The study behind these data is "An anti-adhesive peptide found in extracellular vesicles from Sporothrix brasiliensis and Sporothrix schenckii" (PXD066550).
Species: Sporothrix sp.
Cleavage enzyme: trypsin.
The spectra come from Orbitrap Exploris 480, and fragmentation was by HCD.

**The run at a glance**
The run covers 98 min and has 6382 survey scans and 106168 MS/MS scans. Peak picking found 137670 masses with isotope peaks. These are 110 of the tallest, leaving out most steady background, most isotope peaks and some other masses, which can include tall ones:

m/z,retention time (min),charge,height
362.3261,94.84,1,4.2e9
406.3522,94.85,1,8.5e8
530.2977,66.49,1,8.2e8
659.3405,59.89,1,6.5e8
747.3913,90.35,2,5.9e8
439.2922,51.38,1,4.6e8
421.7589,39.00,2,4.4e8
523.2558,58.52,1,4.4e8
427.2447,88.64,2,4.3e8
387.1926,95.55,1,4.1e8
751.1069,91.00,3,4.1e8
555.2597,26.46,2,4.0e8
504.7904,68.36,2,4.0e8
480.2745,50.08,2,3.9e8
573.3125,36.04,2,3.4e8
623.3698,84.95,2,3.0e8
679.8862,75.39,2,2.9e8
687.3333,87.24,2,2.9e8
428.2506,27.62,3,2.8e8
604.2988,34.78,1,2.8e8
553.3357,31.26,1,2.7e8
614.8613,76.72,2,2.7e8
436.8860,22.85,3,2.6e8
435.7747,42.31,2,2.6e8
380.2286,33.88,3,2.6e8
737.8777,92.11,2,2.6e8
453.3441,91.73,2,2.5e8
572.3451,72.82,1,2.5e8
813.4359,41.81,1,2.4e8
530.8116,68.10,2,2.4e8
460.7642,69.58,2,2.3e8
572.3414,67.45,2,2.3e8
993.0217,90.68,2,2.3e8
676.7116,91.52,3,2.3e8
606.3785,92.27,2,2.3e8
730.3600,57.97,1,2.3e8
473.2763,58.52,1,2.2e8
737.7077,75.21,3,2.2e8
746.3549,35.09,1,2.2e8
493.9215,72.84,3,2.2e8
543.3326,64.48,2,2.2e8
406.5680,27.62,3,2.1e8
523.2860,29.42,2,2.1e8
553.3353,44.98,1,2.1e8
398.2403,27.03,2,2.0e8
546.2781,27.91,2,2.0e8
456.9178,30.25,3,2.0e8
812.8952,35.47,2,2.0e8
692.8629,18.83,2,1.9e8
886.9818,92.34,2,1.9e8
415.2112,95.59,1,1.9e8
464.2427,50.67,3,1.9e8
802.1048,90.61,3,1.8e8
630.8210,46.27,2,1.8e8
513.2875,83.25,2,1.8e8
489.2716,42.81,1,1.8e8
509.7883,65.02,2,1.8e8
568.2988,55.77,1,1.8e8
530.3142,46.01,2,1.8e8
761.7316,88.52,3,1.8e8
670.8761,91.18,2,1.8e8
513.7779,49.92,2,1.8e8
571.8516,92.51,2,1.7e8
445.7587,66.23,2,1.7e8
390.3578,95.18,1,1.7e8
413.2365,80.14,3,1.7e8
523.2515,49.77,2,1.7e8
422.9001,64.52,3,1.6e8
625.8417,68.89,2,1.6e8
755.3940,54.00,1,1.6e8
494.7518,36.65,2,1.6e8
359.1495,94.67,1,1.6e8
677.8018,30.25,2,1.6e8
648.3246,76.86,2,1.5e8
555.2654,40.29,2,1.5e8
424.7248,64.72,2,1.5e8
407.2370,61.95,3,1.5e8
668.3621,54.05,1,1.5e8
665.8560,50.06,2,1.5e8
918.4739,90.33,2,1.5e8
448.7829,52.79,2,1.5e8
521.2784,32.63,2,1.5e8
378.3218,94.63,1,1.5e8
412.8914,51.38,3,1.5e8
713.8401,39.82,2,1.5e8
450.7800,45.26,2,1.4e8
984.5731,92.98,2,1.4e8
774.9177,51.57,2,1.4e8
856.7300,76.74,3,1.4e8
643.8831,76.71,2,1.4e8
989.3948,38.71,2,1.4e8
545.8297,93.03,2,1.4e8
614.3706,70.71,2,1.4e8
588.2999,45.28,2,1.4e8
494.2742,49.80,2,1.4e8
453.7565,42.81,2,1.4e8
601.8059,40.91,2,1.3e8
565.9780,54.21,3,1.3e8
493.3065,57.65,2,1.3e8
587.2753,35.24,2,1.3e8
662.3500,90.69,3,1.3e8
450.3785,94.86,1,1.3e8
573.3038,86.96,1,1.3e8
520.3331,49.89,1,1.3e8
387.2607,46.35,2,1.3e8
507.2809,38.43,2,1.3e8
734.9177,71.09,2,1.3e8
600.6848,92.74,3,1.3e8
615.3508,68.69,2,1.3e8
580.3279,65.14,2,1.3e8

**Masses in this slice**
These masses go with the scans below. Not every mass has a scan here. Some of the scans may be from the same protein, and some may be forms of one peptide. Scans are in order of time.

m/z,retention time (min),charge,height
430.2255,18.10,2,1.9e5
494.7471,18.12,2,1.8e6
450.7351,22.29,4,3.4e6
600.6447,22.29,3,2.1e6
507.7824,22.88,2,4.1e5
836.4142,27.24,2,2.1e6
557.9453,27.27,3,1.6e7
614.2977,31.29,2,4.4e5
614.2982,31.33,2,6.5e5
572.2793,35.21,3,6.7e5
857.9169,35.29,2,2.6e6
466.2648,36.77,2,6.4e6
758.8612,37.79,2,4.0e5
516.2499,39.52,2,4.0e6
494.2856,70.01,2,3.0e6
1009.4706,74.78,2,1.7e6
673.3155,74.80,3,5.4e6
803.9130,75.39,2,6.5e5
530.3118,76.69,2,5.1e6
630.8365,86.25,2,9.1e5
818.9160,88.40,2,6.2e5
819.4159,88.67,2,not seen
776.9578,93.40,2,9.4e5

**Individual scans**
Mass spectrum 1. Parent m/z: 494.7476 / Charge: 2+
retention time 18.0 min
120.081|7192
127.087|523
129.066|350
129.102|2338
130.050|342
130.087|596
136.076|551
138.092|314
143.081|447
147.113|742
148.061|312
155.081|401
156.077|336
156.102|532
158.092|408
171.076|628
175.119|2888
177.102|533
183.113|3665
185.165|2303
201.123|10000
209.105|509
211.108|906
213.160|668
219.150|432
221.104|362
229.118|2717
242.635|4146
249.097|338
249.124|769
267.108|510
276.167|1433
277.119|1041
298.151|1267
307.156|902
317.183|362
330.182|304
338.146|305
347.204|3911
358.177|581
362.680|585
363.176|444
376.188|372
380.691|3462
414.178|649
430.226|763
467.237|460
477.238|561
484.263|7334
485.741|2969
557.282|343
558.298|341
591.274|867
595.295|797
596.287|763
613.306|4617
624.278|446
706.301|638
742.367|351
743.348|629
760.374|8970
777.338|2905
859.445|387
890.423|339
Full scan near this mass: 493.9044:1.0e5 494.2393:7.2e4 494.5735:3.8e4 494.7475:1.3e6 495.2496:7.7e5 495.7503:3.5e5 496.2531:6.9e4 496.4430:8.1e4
Fragment matches:
175.119  y1 +R
276.167  y2 +T
347.204  y3 +A
484.263  y4 +H
242.635  y4(2+)
613.306  y5 +E
307.156  y5(2+)
760.374  y6 +F
380.691  y6(2+)
859.445  y7 +V
430.226  y7(2+)
229.118  b2 +EV
376.188  b3 +F
158.092  y1-NH3
467.237  y4-NH3
595.295  y5-H2O
298.151  y5-H2O(2+)
742.367  y6-H2O
743.348  y6-NH3
211.108  b2-H2O
358.177  b3-H2O
624.278  b5-H2O
201.123  a2
485.741  prec-H2O(2+)
209.105  internal HA
249.097  internal EH-H2O
249.124  internal FE-CO
267.108  internal EH
277.119  internal FE
338.146  internal EHA
414.178  internal FEH
120.081  imm F
Candidate peptides:
* EVFEHATR (confidence 0.99)

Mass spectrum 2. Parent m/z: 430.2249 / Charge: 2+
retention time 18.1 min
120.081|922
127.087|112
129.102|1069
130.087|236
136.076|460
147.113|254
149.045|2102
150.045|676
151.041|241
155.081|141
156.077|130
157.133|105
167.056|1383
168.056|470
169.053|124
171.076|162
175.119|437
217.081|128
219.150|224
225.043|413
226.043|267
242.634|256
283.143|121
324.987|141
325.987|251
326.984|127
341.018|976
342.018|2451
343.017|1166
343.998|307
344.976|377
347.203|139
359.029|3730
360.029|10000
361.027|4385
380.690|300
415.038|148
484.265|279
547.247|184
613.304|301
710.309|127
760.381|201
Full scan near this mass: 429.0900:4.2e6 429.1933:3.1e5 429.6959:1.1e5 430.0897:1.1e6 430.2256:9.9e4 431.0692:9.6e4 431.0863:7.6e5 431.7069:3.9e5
Relative to scan 1, this peptide measures about 129.05 Da lighter. The two peak together, so the shorter may have broken off the longer in the ion source. Recurring here: scan 1's y1, y3, y4, y4(2+), y5 and y6(2+).
Fragment matches:
175.119  y1 +R
347.203  y3 +AT
484.265  y4 +H
242.634  y4(2+)
613.304  y5 +E
380.690  y6(2+) +F
219.150  a2
120.081  imm F
Candidate peptides:
* VFEHATR (confidence 0.85)

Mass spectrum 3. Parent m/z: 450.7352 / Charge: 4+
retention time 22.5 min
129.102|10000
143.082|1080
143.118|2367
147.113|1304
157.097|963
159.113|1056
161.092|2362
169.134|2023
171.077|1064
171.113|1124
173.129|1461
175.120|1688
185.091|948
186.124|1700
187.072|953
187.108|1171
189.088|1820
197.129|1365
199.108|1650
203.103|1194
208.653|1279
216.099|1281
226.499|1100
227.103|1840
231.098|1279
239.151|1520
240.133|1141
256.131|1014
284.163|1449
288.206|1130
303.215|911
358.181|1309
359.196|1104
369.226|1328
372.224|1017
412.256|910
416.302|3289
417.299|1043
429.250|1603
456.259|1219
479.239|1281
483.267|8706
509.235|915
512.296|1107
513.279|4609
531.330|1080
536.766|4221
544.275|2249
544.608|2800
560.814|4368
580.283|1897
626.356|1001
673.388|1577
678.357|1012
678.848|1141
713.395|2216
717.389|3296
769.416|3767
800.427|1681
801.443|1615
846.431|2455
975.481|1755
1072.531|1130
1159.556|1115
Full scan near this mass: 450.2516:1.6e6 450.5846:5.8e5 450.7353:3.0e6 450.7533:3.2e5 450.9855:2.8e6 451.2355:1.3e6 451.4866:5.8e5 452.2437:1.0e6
Fragment matches:
147.113  y1 +K
303.215  y2 +R
416.302  y3 +I
208.653  y3(2+)
531.330  y4 +D
717.389  y6 +GE
359.196  y6(2+)
846.431  y7 +E
975.481  y8 +E
1072.531  y9 +P
536.766  y9(2+)
358.181  y9(3+)
1159.556  y10 +S
580.283  y10(2+)
678.357  y12(2+) +PV
189.088  b2 +TS
129.102  y1-H2O
479.239  y8-H2O(2+)
171.077  b2-H2O
161.092  a2
284.163  internal PVS
412.256  internal KPVS
Candidate peptides:
* TSQKPVSPEEGEDIRK (confidence 0.99)

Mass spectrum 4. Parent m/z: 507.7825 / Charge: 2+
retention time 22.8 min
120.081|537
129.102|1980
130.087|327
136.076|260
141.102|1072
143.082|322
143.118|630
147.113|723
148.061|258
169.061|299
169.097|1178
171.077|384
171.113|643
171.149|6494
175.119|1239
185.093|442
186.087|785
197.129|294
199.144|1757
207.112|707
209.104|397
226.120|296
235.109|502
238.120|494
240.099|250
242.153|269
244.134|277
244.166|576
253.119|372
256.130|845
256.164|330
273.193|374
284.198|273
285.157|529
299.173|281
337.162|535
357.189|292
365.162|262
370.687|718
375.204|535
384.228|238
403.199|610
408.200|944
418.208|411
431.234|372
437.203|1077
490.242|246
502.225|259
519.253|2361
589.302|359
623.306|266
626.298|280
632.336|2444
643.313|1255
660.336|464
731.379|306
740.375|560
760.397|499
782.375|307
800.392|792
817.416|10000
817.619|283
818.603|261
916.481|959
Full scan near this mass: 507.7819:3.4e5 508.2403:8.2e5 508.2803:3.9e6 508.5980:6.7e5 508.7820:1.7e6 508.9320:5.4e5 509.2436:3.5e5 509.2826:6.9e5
Fragment matches:
147.113  y1 +K
589.302  y7
660.336  y8 +A
731.379  y9 +A
171.113  b2 +AV
284.198  b3 +L
129.102  y1-H2O
130.087  y1-NH3
643.313  y8-NH3
357.189  y9-H2O(2+)
143.118  a2
Candidate peptides:
* AVLAAAGGEAGK (confidence 0.90)
Apparently also in the isolation window: VVGQITNER [z=2] - y1 175.119, b2 199.144, b4 384.228, y3 418.208, y4 519.253, y5 632.336, y6 760.397, y7 817.416

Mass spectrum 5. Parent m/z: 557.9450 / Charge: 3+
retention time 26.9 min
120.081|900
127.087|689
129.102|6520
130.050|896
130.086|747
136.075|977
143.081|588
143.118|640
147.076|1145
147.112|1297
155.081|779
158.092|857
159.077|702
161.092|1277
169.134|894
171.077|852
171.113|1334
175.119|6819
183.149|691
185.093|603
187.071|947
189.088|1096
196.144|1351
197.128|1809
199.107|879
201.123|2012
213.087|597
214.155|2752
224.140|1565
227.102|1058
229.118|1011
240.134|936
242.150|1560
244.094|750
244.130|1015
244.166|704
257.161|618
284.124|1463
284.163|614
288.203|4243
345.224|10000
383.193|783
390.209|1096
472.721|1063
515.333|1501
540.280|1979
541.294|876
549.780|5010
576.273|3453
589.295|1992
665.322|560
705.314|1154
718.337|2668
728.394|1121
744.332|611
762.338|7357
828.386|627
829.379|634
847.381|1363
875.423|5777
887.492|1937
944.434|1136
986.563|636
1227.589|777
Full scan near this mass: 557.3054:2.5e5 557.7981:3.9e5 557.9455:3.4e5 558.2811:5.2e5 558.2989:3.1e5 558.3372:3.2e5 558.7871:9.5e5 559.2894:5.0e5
Relative to scan 3, the neutral mass is about 128.10 Da lighter. Shared peaks include that scan's b2. Shifted by that mass: scan 3's y2 to 175.119 (y1 here), y3 to 288.203 (y2 here), y6 to 589.295 (y5 here), y7 to 718.337 (y6 here), y8 to 847.381 (y7 here).
Fragment matches:
175.119  y1 +R
288.203  y2 +I
589.295  y5 +GED
718.337  y6 +E
847.381  y7 +E
944.434  y8 +P
472.721  y8(2+)
1227.589  y11 +PVS
189.088  b2 +TS
728.394  b7
158.092  y1-NH3
171.077  b2-H2O
161.092  a2
284.163  internal PVS
Candidate peptides:
* TSQKPVSPEEGEDIR (confidence 0.99)

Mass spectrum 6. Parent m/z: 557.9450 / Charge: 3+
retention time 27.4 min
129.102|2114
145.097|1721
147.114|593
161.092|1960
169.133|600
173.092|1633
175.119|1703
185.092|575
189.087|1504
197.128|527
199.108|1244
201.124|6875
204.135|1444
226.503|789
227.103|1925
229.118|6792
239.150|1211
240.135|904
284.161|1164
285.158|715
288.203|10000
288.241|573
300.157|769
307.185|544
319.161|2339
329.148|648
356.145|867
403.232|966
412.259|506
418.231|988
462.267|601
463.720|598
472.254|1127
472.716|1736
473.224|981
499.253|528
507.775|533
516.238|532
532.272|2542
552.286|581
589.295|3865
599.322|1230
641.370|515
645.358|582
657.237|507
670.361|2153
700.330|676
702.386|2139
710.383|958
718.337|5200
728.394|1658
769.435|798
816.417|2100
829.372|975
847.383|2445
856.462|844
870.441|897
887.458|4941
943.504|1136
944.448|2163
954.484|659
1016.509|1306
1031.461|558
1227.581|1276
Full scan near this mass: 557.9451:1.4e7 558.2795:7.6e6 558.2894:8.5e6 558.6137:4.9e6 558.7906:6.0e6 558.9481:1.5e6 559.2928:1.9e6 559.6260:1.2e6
The same precursor as scan 5. The peaks in common include that scan's y1, y2, y5, y6, y7, y8, y8(2+) and y11.
Fragment matches:
175.119  y1 +R
288.203  y2 +I
403.232  y3 +D
532.272  y4 +E
589.295  y5 +G
718.337  y6 +E
847.383  y7 +E
944.448  y8 +P
472.716  y8(2+)
1031.461  y9 +S
516.238  y9(2+)
1227.581  y11 +PV
189.087  b2 +TS
641.370  b6
728.394  b7 +S
954.484  b9 +PE
700.330  y6-H2O
829.372  y7-H2O
463.720  y8-H2O(2+)
710.383  b7-H2O
161.092  a2
169.133  internal PV-CO
185.092  internal SP
197.128  internal PV
199.108  internal PE-CO
201.124  internal DI-CO
227.103  internal PE
229.118  internal DI
284.161  internal PVS
356.145  internal PEE
657.237  internal PEEGED
Candidate peptides:
* TSQKPVSPEEGEDIR (confidence 0.99)

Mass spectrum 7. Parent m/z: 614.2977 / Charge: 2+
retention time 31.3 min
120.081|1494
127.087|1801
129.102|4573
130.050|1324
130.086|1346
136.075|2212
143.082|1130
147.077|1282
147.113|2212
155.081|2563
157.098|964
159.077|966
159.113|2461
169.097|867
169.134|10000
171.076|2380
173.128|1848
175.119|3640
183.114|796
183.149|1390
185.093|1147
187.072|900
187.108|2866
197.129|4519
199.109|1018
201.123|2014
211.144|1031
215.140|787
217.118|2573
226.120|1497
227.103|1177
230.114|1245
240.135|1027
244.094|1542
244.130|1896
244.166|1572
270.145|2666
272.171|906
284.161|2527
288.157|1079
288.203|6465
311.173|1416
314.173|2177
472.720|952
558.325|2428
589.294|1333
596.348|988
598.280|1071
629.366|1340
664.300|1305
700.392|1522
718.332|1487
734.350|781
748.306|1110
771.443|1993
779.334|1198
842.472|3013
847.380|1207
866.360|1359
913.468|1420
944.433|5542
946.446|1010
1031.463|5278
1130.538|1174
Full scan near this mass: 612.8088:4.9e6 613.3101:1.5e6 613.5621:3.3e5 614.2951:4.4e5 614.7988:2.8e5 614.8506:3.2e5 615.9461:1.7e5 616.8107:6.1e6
Against scan 5, the neutral mass is about 444.23 Da lighter. Shared peaks include that scan's y1, y2, y5, y6, y7, y8 and y8(2+). Moved by the same mass: scan 5's b7 to 284.161 (b3 here).
Fragment matches:
175.119  y1 +R
288.203  y2 +I
589.294  y5 +GED
718.332  y6 +E
847.380  y7 +E
944.433  y8 +P
472.720  y8(2+)
1031.463  y9 +S
1130.538  y10 +V
197.129  b2 +PV
284.161  b3 +S
169.134  a2
Candidate peptides:
* PVSPEEGEDIR (confidence 0.99)

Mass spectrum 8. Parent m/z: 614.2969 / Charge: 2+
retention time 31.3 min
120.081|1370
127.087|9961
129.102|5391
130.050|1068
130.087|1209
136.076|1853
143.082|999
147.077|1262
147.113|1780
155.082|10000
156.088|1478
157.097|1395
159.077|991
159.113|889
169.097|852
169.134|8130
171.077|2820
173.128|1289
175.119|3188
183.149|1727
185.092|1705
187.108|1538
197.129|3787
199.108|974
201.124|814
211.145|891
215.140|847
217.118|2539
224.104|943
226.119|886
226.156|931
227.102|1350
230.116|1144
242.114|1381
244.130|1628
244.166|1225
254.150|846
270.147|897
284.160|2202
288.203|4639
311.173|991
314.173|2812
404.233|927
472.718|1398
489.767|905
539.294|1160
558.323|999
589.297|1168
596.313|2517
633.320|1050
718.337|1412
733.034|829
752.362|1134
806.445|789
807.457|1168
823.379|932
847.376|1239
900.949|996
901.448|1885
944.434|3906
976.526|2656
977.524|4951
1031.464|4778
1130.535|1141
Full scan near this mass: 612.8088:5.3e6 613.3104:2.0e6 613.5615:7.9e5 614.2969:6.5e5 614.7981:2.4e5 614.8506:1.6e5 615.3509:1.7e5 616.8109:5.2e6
Same precursor as scan 7 and at about the same time. The peaks in common include that scan's y2, y5, y6, y7, y8, y8(2+), y9 and y10.
Fragment matches:
175.119  y1 +R
288.203  y2 +I
589.297  y5 +GED
718.337  y6 +E
847.376  y7 +E
944.434  y8 +P
472.718  y8(2+)
1031.464  y9 +S
1130.535  y10 +V
197.129  b2 +PV
284.160  b3 +S
169.134  a2
Candidate peptides:
* PVSPEEGEDIR (confidence 0.99)

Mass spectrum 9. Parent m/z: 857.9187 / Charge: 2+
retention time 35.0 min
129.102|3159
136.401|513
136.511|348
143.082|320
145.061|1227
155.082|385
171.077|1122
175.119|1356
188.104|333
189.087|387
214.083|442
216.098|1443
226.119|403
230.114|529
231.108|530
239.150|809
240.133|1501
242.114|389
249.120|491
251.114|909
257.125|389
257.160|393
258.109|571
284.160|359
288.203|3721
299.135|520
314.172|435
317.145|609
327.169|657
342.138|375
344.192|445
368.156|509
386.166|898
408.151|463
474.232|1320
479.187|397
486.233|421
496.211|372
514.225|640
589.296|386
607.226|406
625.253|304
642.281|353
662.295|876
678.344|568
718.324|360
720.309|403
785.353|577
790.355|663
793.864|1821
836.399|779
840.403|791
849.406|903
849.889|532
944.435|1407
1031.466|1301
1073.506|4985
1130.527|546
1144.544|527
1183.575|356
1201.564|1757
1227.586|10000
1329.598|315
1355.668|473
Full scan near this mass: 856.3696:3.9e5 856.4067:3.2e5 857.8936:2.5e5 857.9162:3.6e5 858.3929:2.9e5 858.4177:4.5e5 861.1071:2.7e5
Compared with scan 5, the neutral mass is about 43.01 Da heavier. Recurring here: that scan's y1, y2, y5, y8 and y11.
Fragment matches:
175.119  y1 +R
288.203  y2 +I
589.296  y5 +GED
944.435  y8 +PEE
1031.466  y9 +S
1130.527  y10 +V
1227.586  y11 +P
1355.668  y12 +K
678.344  y12(2+)
145.061  b1 +[Carbamyl]-T
214.083  b2-H2O
342.138  b3-H2O
849.406  prec-NH3(2+)
284.160  internal PVS
344.192  internal SQK
Candidate peptides:
* [Carbamyl]-TSQKPVSPEEGEDIR (confidence 0.75)

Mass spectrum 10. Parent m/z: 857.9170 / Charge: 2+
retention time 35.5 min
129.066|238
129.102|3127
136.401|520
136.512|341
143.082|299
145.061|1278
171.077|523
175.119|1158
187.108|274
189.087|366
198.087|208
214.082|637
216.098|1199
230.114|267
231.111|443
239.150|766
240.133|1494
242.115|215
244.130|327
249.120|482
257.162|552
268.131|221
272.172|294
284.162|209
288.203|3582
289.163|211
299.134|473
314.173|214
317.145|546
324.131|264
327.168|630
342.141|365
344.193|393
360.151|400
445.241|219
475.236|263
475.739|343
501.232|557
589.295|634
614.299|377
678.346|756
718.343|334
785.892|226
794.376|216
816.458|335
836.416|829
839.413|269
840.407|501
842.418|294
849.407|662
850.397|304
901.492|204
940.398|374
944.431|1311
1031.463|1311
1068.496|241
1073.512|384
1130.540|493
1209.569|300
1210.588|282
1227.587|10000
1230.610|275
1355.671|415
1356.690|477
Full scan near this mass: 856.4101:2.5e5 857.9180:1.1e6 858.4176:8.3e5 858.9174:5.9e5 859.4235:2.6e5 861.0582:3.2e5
Relative to scan 5, the neutral mass is about 43.01 Da heavier. Shared peaks include scan 5's y1, y2, y5, y6, y8 and y11.
Fragment matches:
175.119  y1 +R
288.203  y2 +I
589.295  y5 +GED
718.343  y6 +E
944.431  y8 +PE
1031.463  y9 +S
1130.540  y10 +V
1227.587  y11 +P
614.299  y11(2+)
1355.671  y12 +K
678.346  y12(2+)
785.892  y14(2+) +SQ
145.061  b1 +[Carbamyl]-T
360.151  b3 +SQ
1209.569  y11-H2O
214.082  b2-H2O
342.141  b3-H2O
849.407  prec-NH3(2+)
187.108  internal VS
198.087  internal SQ-H2O
216.098  internal SQ
257.162  internal QK
284.162  internal PVS
344.193  internal SQK
Candidate peptides:
* [Carbamyl]-TSQKPVSPEEGEDIR (confidence 0.85)

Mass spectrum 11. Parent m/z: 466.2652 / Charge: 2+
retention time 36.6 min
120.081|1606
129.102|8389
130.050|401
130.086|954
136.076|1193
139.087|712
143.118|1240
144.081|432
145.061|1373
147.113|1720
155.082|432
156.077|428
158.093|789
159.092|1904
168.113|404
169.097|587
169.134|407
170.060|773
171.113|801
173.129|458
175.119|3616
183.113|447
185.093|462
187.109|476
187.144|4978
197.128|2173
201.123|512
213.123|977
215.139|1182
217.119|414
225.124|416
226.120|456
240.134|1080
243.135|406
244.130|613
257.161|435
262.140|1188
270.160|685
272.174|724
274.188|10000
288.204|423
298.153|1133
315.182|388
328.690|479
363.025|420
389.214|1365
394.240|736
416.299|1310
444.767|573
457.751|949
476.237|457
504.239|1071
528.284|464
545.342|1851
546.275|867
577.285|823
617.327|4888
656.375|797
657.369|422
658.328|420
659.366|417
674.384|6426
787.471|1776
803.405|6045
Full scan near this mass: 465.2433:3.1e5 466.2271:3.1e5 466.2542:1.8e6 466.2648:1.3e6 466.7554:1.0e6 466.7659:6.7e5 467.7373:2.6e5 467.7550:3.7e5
Fragment matches:
147.113  y1 +K
416.299  y3 +LR
545.342  y4 +E
674.384  y5 +E
787.471  y6 +I
394.240  y6(2+)
145.061  b1 +[Carbamyl]-T
129.102  y1-H2O
130.086  y1-NH3
656.375  y5-H2O
328.690  y5-H2O(2+)
240.134  b2-H2O
457.751  prec-NH3(2+)
Candidate peptides:
* [Carbamyl]-TIEELRK (confidence 0.85)

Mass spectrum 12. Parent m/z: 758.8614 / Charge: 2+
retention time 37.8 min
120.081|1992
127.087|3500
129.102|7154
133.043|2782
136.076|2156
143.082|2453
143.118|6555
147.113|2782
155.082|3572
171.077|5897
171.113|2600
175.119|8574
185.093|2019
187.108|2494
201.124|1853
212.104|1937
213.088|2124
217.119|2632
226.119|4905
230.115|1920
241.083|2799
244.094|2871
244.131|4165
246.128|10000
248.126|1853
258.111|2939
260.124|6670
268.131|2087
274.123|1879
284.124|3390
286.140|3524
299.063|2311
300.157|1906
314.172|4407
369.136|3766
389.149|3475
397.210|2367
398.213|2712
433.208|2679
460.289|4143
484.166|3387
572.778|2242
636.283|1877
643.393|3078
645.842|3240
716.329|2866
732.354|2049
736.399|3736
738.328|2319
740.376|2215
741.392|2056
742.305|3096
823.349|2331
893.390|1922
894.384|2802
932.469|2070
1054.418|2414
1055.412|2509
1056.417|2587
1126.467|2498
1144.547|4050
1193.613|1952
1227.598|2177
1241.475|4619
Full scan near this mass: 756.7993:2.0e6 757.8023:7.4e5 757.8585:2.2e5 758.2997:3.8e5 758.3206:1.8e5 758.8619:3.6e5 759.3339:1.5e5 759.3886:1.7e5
Fragment matches:
147.113  y1 +K
732.354  y6
932.469  y8 +SL
1144.547  y10 +PD
572.778  y10(2+)
171.113  b2 +AV
286.140  b3 +D
129.102  y1-H2O
268.131  b3-H2O
143.118  a2
Candidate peptides:
* AVDSPDSLDNVQEK (confidence 0.85)

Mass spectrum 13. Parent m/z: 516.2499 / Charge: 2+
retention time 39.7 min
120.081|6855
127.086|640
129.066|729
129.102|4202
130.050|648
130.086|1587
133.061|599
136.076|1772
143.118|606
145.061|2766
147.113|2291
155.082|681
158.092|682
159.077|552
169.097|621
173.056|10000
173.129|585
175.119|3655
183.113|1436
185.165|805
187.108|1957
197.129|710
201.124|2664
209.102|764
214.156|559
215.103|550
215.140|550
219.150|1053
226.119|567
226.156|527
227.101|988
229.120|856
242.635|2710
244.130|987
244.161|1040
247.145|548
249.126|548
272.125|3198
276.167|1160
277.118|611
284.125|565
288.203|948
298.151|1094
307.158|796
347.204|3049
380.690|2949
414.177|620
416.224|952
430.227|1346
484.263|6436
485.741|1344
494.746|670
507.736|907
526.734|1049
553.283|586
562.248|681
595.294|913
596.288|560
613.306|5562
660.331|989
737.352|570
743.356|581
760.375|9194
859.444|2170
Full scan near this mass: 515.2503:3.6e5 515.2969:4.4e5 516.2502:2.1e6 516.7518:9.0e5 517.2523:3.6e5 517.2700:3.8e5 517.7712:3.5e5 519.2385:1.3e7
Compared with scan 1, the neutral mass is about 43.00 Da heavier. Recurring here: that scan's y4, y4(2+), y5, y5(2+), y6, y6(2+), y7 and y7(2+). Moved by the same mass: that scan's b2 to 272.125.
Fragment matches:
175.119  y1 +R
276.167  y2 +T
347.204  y3 +A
484.263  y4 +H
242.635  y4(2+)
613.306  y5 +E
307.158  y5(2+)
760.375  y6 +F
380.690  y6(2+)
859.444  y7 +V
430.227  y7(2+)
173.056  b1 +[Carbamyl]-E
272.125  b2 +V
158.092  y1-NH3
595.294  y5-H2O
298.151  y5-H2O(2+)
145.061  a1
244.130  a2
507.736  prec-NH3(2+)
209.102  internal HA
219.150  internal VF-CO
247.145  internal VF
249.126  internal FE-CO
277.118  internal FE
414.177  internal FEH
120.081  imm F
Candidate peptides:
* [Carbamyl]-EVFEHATR (confidence 0.90)

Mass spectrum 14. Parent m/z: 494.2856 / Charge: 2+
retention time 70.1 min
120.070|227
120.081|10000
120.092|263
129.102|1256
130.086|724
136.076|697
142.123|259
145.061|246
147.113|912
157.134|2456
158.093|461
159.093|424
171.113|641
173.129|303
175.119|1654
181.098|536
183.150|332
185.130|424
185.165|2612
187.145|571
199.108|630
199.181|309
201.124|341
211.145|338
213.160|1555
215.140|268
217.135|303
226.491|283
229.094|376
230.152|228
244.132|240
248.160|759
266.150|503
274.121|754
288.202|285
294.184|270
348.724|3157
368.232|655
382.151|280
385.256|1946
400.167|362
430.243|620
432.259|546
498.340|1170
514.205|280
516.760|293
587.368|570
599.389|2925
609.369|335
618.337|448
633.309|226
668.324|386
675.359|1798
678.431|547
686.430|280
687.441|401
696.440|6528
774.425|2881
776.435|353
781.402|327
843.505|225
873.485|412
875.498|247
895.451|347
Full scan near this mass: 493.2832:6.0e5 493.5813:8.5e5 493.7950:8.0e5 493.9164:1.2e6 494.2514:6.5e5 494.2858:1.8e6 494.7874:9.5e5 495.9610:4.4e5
Fragment matches:
175.119  y1 +R
288.202  y2 +L
385.256  y3 +P
498.340  y4 +L
599.389  y5 +T
696.440  y6 +P
348.724  y6(2+)
843.505  y7 +F
145.061  b2 +GS
158.093  y1-NH3
368.232  y3-NH3
678.431  y6-H2O
274.121  b3-H2O
171.113  internal PT-CO
181.098  internal PT-H2O
183.150  internal LP-CO
187.145  internal TL-CO
199.108  internal PT
211.145  internal LP
215.140  internal TL
120.081  imm F
Candidate peptides:
* GSFPTLPLR (confidence 0.99)

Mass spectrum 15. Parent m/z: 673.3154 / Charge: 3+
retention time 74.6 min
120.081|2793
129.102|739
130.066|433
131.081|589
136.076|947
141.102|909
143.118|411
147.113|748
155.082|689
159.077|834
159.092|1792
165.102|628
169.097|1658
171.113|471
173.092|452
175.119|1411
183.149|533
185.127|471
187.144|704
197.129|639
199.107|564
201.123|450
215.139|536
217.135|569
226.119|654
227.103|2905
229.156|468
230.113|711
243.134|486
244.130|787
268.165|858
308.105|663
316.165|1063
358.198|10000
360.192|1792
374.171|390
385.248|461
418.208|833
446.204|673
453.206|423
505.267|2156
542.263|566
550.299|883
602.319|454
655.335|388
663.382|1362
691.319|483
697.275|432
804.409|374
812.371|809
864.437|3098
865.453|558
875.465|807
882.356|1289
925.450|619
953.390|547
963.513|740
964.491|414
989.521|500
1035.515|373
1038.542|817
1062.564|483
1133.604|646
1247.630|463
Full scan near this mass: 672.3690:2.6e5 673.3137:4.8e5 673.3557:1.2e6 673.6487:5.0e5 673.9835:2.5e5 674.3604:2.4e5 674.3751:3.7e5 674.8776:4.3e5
Fragment matches:
175.119  y1 +R
453.206  y3 +YD
697.275  y5 +ED
882.356  y7 +GQ
953.390  y8 +A
550.299  b5
663.382  b6 +L
964.491  b8 +WD
136.076  imm Y
159.092  imm W
Candidate peptides:
* HVELALWDTAGQEDYDR (confidence 0.99)

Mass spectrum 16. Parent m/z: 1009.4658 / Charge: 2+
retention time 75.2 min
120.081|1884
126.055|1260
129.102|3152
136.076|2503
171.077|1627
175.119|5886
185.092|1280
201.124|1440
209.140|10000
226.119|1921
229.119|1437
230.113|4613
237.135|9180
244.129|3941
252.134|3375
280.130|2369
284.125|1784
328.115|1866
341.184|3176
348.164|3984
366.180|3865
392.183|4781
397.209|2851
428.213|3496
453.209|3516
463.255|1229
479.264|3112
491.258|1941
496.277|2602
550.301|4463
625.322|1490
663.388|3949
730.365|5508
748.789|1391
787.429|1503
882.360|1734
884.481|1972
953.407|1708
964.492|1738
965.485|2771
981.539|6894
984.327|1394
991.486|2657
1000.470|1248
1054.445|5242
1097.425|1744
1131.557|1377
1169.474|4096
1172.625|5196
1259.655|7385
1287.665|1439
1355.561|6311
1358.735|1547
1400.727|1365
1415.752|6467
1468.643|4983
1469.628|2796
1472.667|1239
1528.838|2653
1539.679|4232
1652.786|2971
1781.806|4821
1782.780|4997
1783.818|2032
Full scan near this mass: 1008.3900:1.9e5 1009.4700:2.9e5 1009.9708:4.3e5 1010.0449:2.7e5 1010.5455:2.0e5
Same neutral mass as scan 15, in a different charge state. Shared peaks include that scan's b5, b6, b8, y1, y3, y7 and y8.
Fragment matches:
175.119  y1 +R
453.209  y3 +YD
882.360  y7
953.407  y8 +A
1054.445  y9 +T
1169.474  y10 +D
1355.561  y11 +W
1468.643  y12 +L
1539.679  y13 +A
1652.786  y14 +L
1781.806  y15 +E
237.135  b2 +HV
366.180  b3 +E
479.264  b4 +L
550.301  b5 +A
663.388  b6 +L
964.492  b8 +WD
348.164  b3-H2O
209.140  a2
1000.470  prec-H2O(2+)
201.124  internal VE-CO
229.119  internal VE
230.113  internal TAG
136.076  imm Y
Candidate peptides:
* HVELALWDTAGQEDYDR (confidence 0.99)

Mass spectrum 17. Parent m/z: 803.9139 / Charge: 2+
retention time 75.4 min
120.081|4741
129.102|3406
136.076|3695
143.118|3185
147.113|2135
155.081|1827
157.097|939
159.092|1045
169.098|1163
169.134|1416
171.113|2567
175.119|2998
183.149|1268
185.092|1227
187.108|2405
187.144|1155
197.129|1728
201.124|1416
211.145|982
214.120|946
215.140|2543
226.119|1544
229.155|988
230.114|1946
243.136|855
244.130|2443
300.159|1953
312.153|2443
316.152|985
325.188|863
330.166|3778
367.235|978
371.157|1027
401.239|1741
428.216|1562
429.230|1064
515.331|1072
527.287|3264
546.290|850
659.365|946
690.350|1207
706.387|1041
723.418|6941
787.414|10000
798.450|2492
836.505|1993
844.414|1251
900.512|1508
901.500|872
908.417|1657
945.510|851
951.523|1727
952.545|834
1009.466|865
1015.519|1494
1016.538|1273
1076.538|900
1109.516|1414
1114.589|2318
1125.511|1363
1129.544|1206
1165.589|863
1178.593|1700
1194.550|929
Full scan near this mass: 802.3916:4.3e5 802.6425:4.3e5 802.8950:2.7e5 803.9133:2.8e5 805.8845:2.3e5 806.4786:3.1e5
Fragment matches:
175.119  y1 +R
690.350  y6
787.414  y7 +P
900.512  y8 +L
1015.519  y9 +D
1178.593  y10 +Y
215.140  b2 +LT
330.166  b3 +D
429.230  b4 +V
197.129  b2-H2O
312.153  b3-H2O
187.144  a2
401.239  a4
316.152  internal TDV
136.076  imm Y
Candidate peptides:
* LTDVYDLPPLMSSR (confidence 0.98)

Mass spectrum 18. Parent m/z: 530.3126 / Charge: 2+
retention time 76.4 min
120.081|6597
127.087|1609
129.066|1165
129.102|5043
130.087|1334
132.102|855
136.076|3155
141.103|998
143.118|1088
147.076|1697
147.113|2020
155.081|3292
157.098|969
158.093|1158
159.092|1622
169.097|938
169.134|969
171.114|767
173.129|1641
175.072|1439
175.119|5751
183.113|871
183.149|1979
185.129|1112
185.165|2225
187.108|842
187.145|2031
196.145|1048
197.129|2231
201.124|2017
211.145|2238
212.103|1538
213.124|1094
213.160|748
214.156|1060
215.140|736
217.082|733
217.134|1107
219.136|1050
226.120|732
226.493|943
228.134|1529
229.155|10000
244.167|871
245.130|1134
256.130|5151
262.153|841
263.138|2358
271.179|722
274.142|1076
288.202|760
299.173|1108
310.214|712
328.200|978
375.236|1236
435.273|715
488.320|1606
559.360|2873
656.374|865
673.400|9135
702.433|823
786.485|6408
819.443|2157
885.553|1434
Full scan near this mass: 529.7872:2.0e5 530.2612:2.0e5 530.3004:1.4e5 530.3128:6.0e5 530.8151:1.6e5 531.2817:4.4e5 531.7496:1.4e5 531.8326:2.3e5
Fragment matches:
175.119  y1 +R
262.153  y2 +S
375.236  y3 +L
488.320  y4 +L
559.360  y5 +A
673.400  y6 +N
786.485  y7 +I
885.553  y8 +V
175.072  b2 +SS
274.142  b3 +V
158.093  y1-NH3
271.179  y5-H2O(2+)
656.374  y6-NH3
328.200  y6-H2O(2+)
256.130  b3-H2O
147.076  a2
299.173  internal INA
Candidate peptides:
* SSVINALLSR (confidence 0.99)

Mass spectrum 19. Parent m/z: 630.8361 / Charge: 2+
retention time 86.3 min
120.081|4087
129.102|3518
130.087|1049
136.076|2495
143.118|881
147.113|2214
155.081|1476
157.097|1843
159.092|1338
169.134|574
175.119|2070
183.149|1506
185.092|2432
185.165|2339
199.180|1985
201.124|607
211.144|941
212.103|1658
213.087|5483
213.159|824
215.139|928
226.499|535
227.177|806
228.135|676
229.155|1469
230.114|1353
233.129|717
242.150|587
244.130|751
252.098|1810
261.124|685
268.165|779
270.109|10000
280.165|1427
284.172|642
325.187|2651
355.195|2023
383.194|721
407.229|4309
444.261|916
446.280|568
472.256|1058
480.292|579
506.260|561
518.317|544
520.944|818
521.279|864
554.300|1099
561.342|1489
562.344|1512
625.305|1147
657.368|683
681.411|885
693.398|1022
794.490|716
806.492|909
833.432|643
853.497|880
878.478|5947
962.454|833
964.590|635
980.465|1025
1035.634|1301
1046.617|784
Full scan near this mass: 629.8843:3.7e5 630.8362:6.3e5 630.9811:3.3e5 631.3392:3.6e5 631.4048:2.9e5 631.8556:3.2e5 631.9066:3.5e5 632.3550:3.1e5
Fragment matches:
147.113  y1 +K
407.229  y3 +PY
554.300  y4 +F
878.478  y7 +PNL
213.087  b2 +DP
270.109  b3 +G
383.194  b4 +I
129.102  y1-H2O
130.087  y1-NH3
252.098  b3-H2O
185.092  a2
355.195  a4
155.081  internal PG
183.149  internal IP-CO
211.144  internal IP
212.103  internal PN
228.135  internal NL
233.129  internal PY-CO
261.124  internal PY
268.165  internal PGI
325.187  internal IPN
472.256  internal PNLF
521.279  internal LFPY
120.081  imm F
136.076  imm Y
Candidate peptides:
* DPGIPNLFPYK (confidence 0.99)

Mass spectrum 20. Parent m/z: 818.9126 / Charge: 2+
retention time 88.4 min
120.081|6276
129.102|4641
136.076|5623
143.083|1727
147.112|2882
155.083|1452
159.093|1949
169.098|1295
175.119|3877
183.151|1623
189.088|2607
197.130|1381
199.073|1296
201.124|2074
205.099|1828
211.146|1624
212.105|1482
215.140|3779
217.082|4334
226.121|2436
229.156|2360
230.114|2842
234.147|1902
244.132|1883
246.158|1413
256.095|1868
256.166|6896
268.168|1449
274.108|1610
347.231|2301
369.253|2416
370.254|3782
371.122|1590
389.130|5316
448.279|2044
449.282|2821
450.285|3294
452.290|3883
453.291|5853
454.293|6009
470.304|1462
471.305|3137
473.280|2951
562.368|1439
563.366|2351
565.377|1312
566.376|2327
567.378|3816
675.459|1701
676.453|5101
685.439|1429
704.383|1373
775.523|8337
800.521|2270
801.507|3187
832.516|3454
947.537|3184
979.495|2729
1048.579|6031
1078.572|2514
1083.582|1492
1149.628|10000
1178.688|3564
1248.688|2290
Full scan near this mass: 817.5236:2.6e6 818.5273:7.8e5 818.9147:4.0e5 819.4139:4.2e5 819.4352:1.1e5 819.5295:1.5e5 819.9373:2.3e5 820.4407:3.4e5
Fragment matches:
175.119  y1 +R
246.158  y2 +A
473.280  y4 +QV
685.439  y6 +LV
832.516  y7 +F
947.537  y8 +D
1048.579  y9 +T
1149.628  y10 +T
1248.688  y11 +V
217.082  b2 +DT
274.108  b3 +G
389.130  b4 +D
199.073  b2-H2O
256.095  b3-H2O
371.122  b4-H2O
189.088  a2
120.081  imm F
Candidate peptides:
* DTGDVTTDFLVQVAR (confidence 0.99)

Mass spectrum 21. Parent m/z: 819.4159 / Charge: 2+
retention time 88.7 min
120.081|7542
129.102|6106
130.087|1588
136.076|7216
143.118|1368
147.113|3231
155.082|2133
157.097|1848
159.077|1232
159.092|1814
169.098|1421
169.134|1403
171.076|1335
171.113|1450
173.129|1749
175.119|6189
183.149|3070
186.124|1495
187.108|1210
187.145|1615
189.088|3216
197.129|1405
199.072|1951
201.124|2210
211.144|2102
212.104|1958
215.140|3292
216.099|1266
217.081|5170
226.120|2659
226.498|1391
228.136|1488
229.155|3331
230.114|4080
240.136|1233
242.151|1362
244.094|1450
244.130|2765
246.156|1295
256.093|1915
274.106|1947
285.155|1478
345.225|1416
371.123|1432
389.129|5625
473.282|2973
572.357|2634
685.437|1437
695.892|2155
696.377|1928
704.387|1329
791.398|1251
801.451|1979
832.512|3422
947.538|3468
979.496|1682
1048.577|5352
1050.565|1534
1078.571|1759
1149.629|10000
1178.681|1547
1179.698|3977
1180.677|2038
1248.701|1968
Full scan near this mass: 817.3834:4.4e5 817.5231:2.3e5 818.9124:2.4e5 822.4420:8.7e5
Fragment matches:
175.119  y1 +R
246.156  y2 +A
345.225  y3 +V
473.282  y4 +Q
572.357  y5 +V
685.437  y6 +L
832.512  y7 +F
947.538  y8 +D
1048.577  y9 +T
1149.629  y10 +T
1248.701  y11 +V
217.081  b2 +DT
274.106  b3 +G
389.129  b4 +D
199.072  b2-H2O
256.093  b3-H2O
371.123  b4-H2O
189.088  a2
143.118  internal VA-CO
159.077  internal TG
171.113  internal VA
173.129  internal VT-CO
201.124  internal VT
228.136  internal VQ
120.081  imm F
Candidate peptides:
* DTGDVTTDFLVQVAR isolated at M+1 (confidence 0.99)

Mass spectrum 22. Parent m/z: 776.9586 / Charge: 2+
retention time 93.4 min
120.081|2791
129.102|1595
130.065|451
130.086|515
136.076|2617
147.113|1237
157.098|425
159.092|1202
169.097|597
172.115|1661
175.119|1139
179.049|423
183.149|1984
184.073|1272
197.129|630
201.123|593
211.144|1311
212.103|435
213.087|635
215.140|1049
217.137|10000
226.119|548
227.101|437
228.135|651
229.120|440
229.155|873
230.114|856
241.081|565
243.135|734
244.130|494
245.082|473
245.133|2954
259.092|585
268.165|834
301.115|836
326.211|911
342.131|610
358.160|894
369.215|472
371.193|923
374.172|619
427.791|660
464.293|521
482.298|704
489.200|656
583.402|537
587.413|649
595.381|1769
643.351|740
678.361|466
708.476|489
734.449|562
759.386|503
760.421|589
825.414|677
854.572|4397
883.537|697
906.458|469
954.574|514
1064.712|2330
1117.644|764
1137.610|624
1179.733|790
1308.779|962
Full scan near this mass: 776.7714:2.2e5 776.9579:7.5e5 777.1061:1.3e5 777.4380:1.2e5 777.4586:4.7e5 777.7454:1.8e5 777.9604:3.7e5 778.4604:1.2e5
Fragment matches:
147.113  y1 +K
587.413  y5
854.572  y8 +PAV
427.791  y8(2+)
1064.712  y10 +PI
1179.733  y11 +D
1308.779  y12 +E
245.133  b2 +MI
374.172  b3 +E
489.200  b4 +D
129.102  y1-H2O
130.086  y1-NH3
217.137  a2
268.165  internal PAV
342.131  internal EDP
358.160  internal IED
369.215  internal PAVT
482.298  internal PAVTL
595.381  internal PAVTLL
Candidate peptides:
* MIEDPIPAVTLLIK (confidence 0.90)

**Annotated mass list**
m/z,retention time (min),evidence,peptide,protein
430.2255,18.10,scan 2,VFEHATR,RHO1
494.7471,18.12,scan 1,EVFEHATR,RHO1
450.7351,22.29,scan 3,TSQKPVSPEEGEDIRK,RHO1
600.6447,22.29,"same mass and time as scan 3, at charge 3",TSQKPVSPEEGEDIRK,RHO1
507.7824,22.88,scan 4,AVLAAAGGEAGK,NUG1
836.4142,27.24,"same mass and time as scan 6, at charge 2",TSQKPVSPEEGEDIR,RHO1
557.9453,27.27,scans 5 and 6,TSQKPVSPEEGEDIR,RHO1
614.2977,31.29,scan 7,PVSPEEGEDIR,RHO1
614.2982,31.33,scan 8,PVSPEEGEDIR,RHO1
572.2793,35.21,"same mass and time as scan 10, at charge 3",[Carbamyl]-TSQKPVSPEEGEDIR,RHO1
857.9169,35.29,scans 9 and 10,[Carbamyl]-TSQKPVSPEEGEDIR,RHO1
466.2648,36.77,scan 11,[Carbamyl]-TIEELRK,RHO1
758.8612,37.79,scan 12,AVDSPDSLDNVQEK,RHO1
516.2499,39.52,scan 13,[Carbamyl]-EVFEHATR,RHO1
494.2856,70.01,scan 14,GSFPTLPLR,NUG1
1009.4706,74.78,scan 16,HVELALWDTAGQEDYDR,RHO1
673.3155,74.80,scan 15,HVELALWDTAGQEDYDR,RHO1
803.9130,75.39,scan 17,LTDVYDLPPLMSSR,NUG1
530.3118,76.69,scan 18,SSVINALLSR,NUG1
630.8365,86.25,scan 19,DPGIPNLFPYK,NUG1
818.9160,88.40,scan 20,DTGDVTTDFLVQVAR,NUG1
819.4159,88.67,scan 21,DTGDVTTDFLVQVAR isolated at M+1,NUG1
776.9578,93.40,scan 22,MIEDPIPAVTLLIK,NUG1

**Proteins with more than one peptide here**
- Scans 1, 2, 3, 5, 6, 7, 8, 10, 11, 12, 13, 15 and 16: 8 peptides of GTP-binding protein Rho1 (RHO1, A0ABP0AWD0, Sporothrix eucalyptigena). These scans cover residues 52-68, 85-98, 127-149 and 169-176 of its 196 residues. Scan 9 may belong here too.
- Scans 4, 14, 17, 18, 19, 20, 21 and 22: 7 peptides of Nuclear GTP-binding protein nug1 (NUG1, A0ABP0B7F9, Sporothrix eucalyptigena). These scans cover residues 52-62, 235-246, 272-280, 335-344, 428-441 and 462-490 of its 594 residues.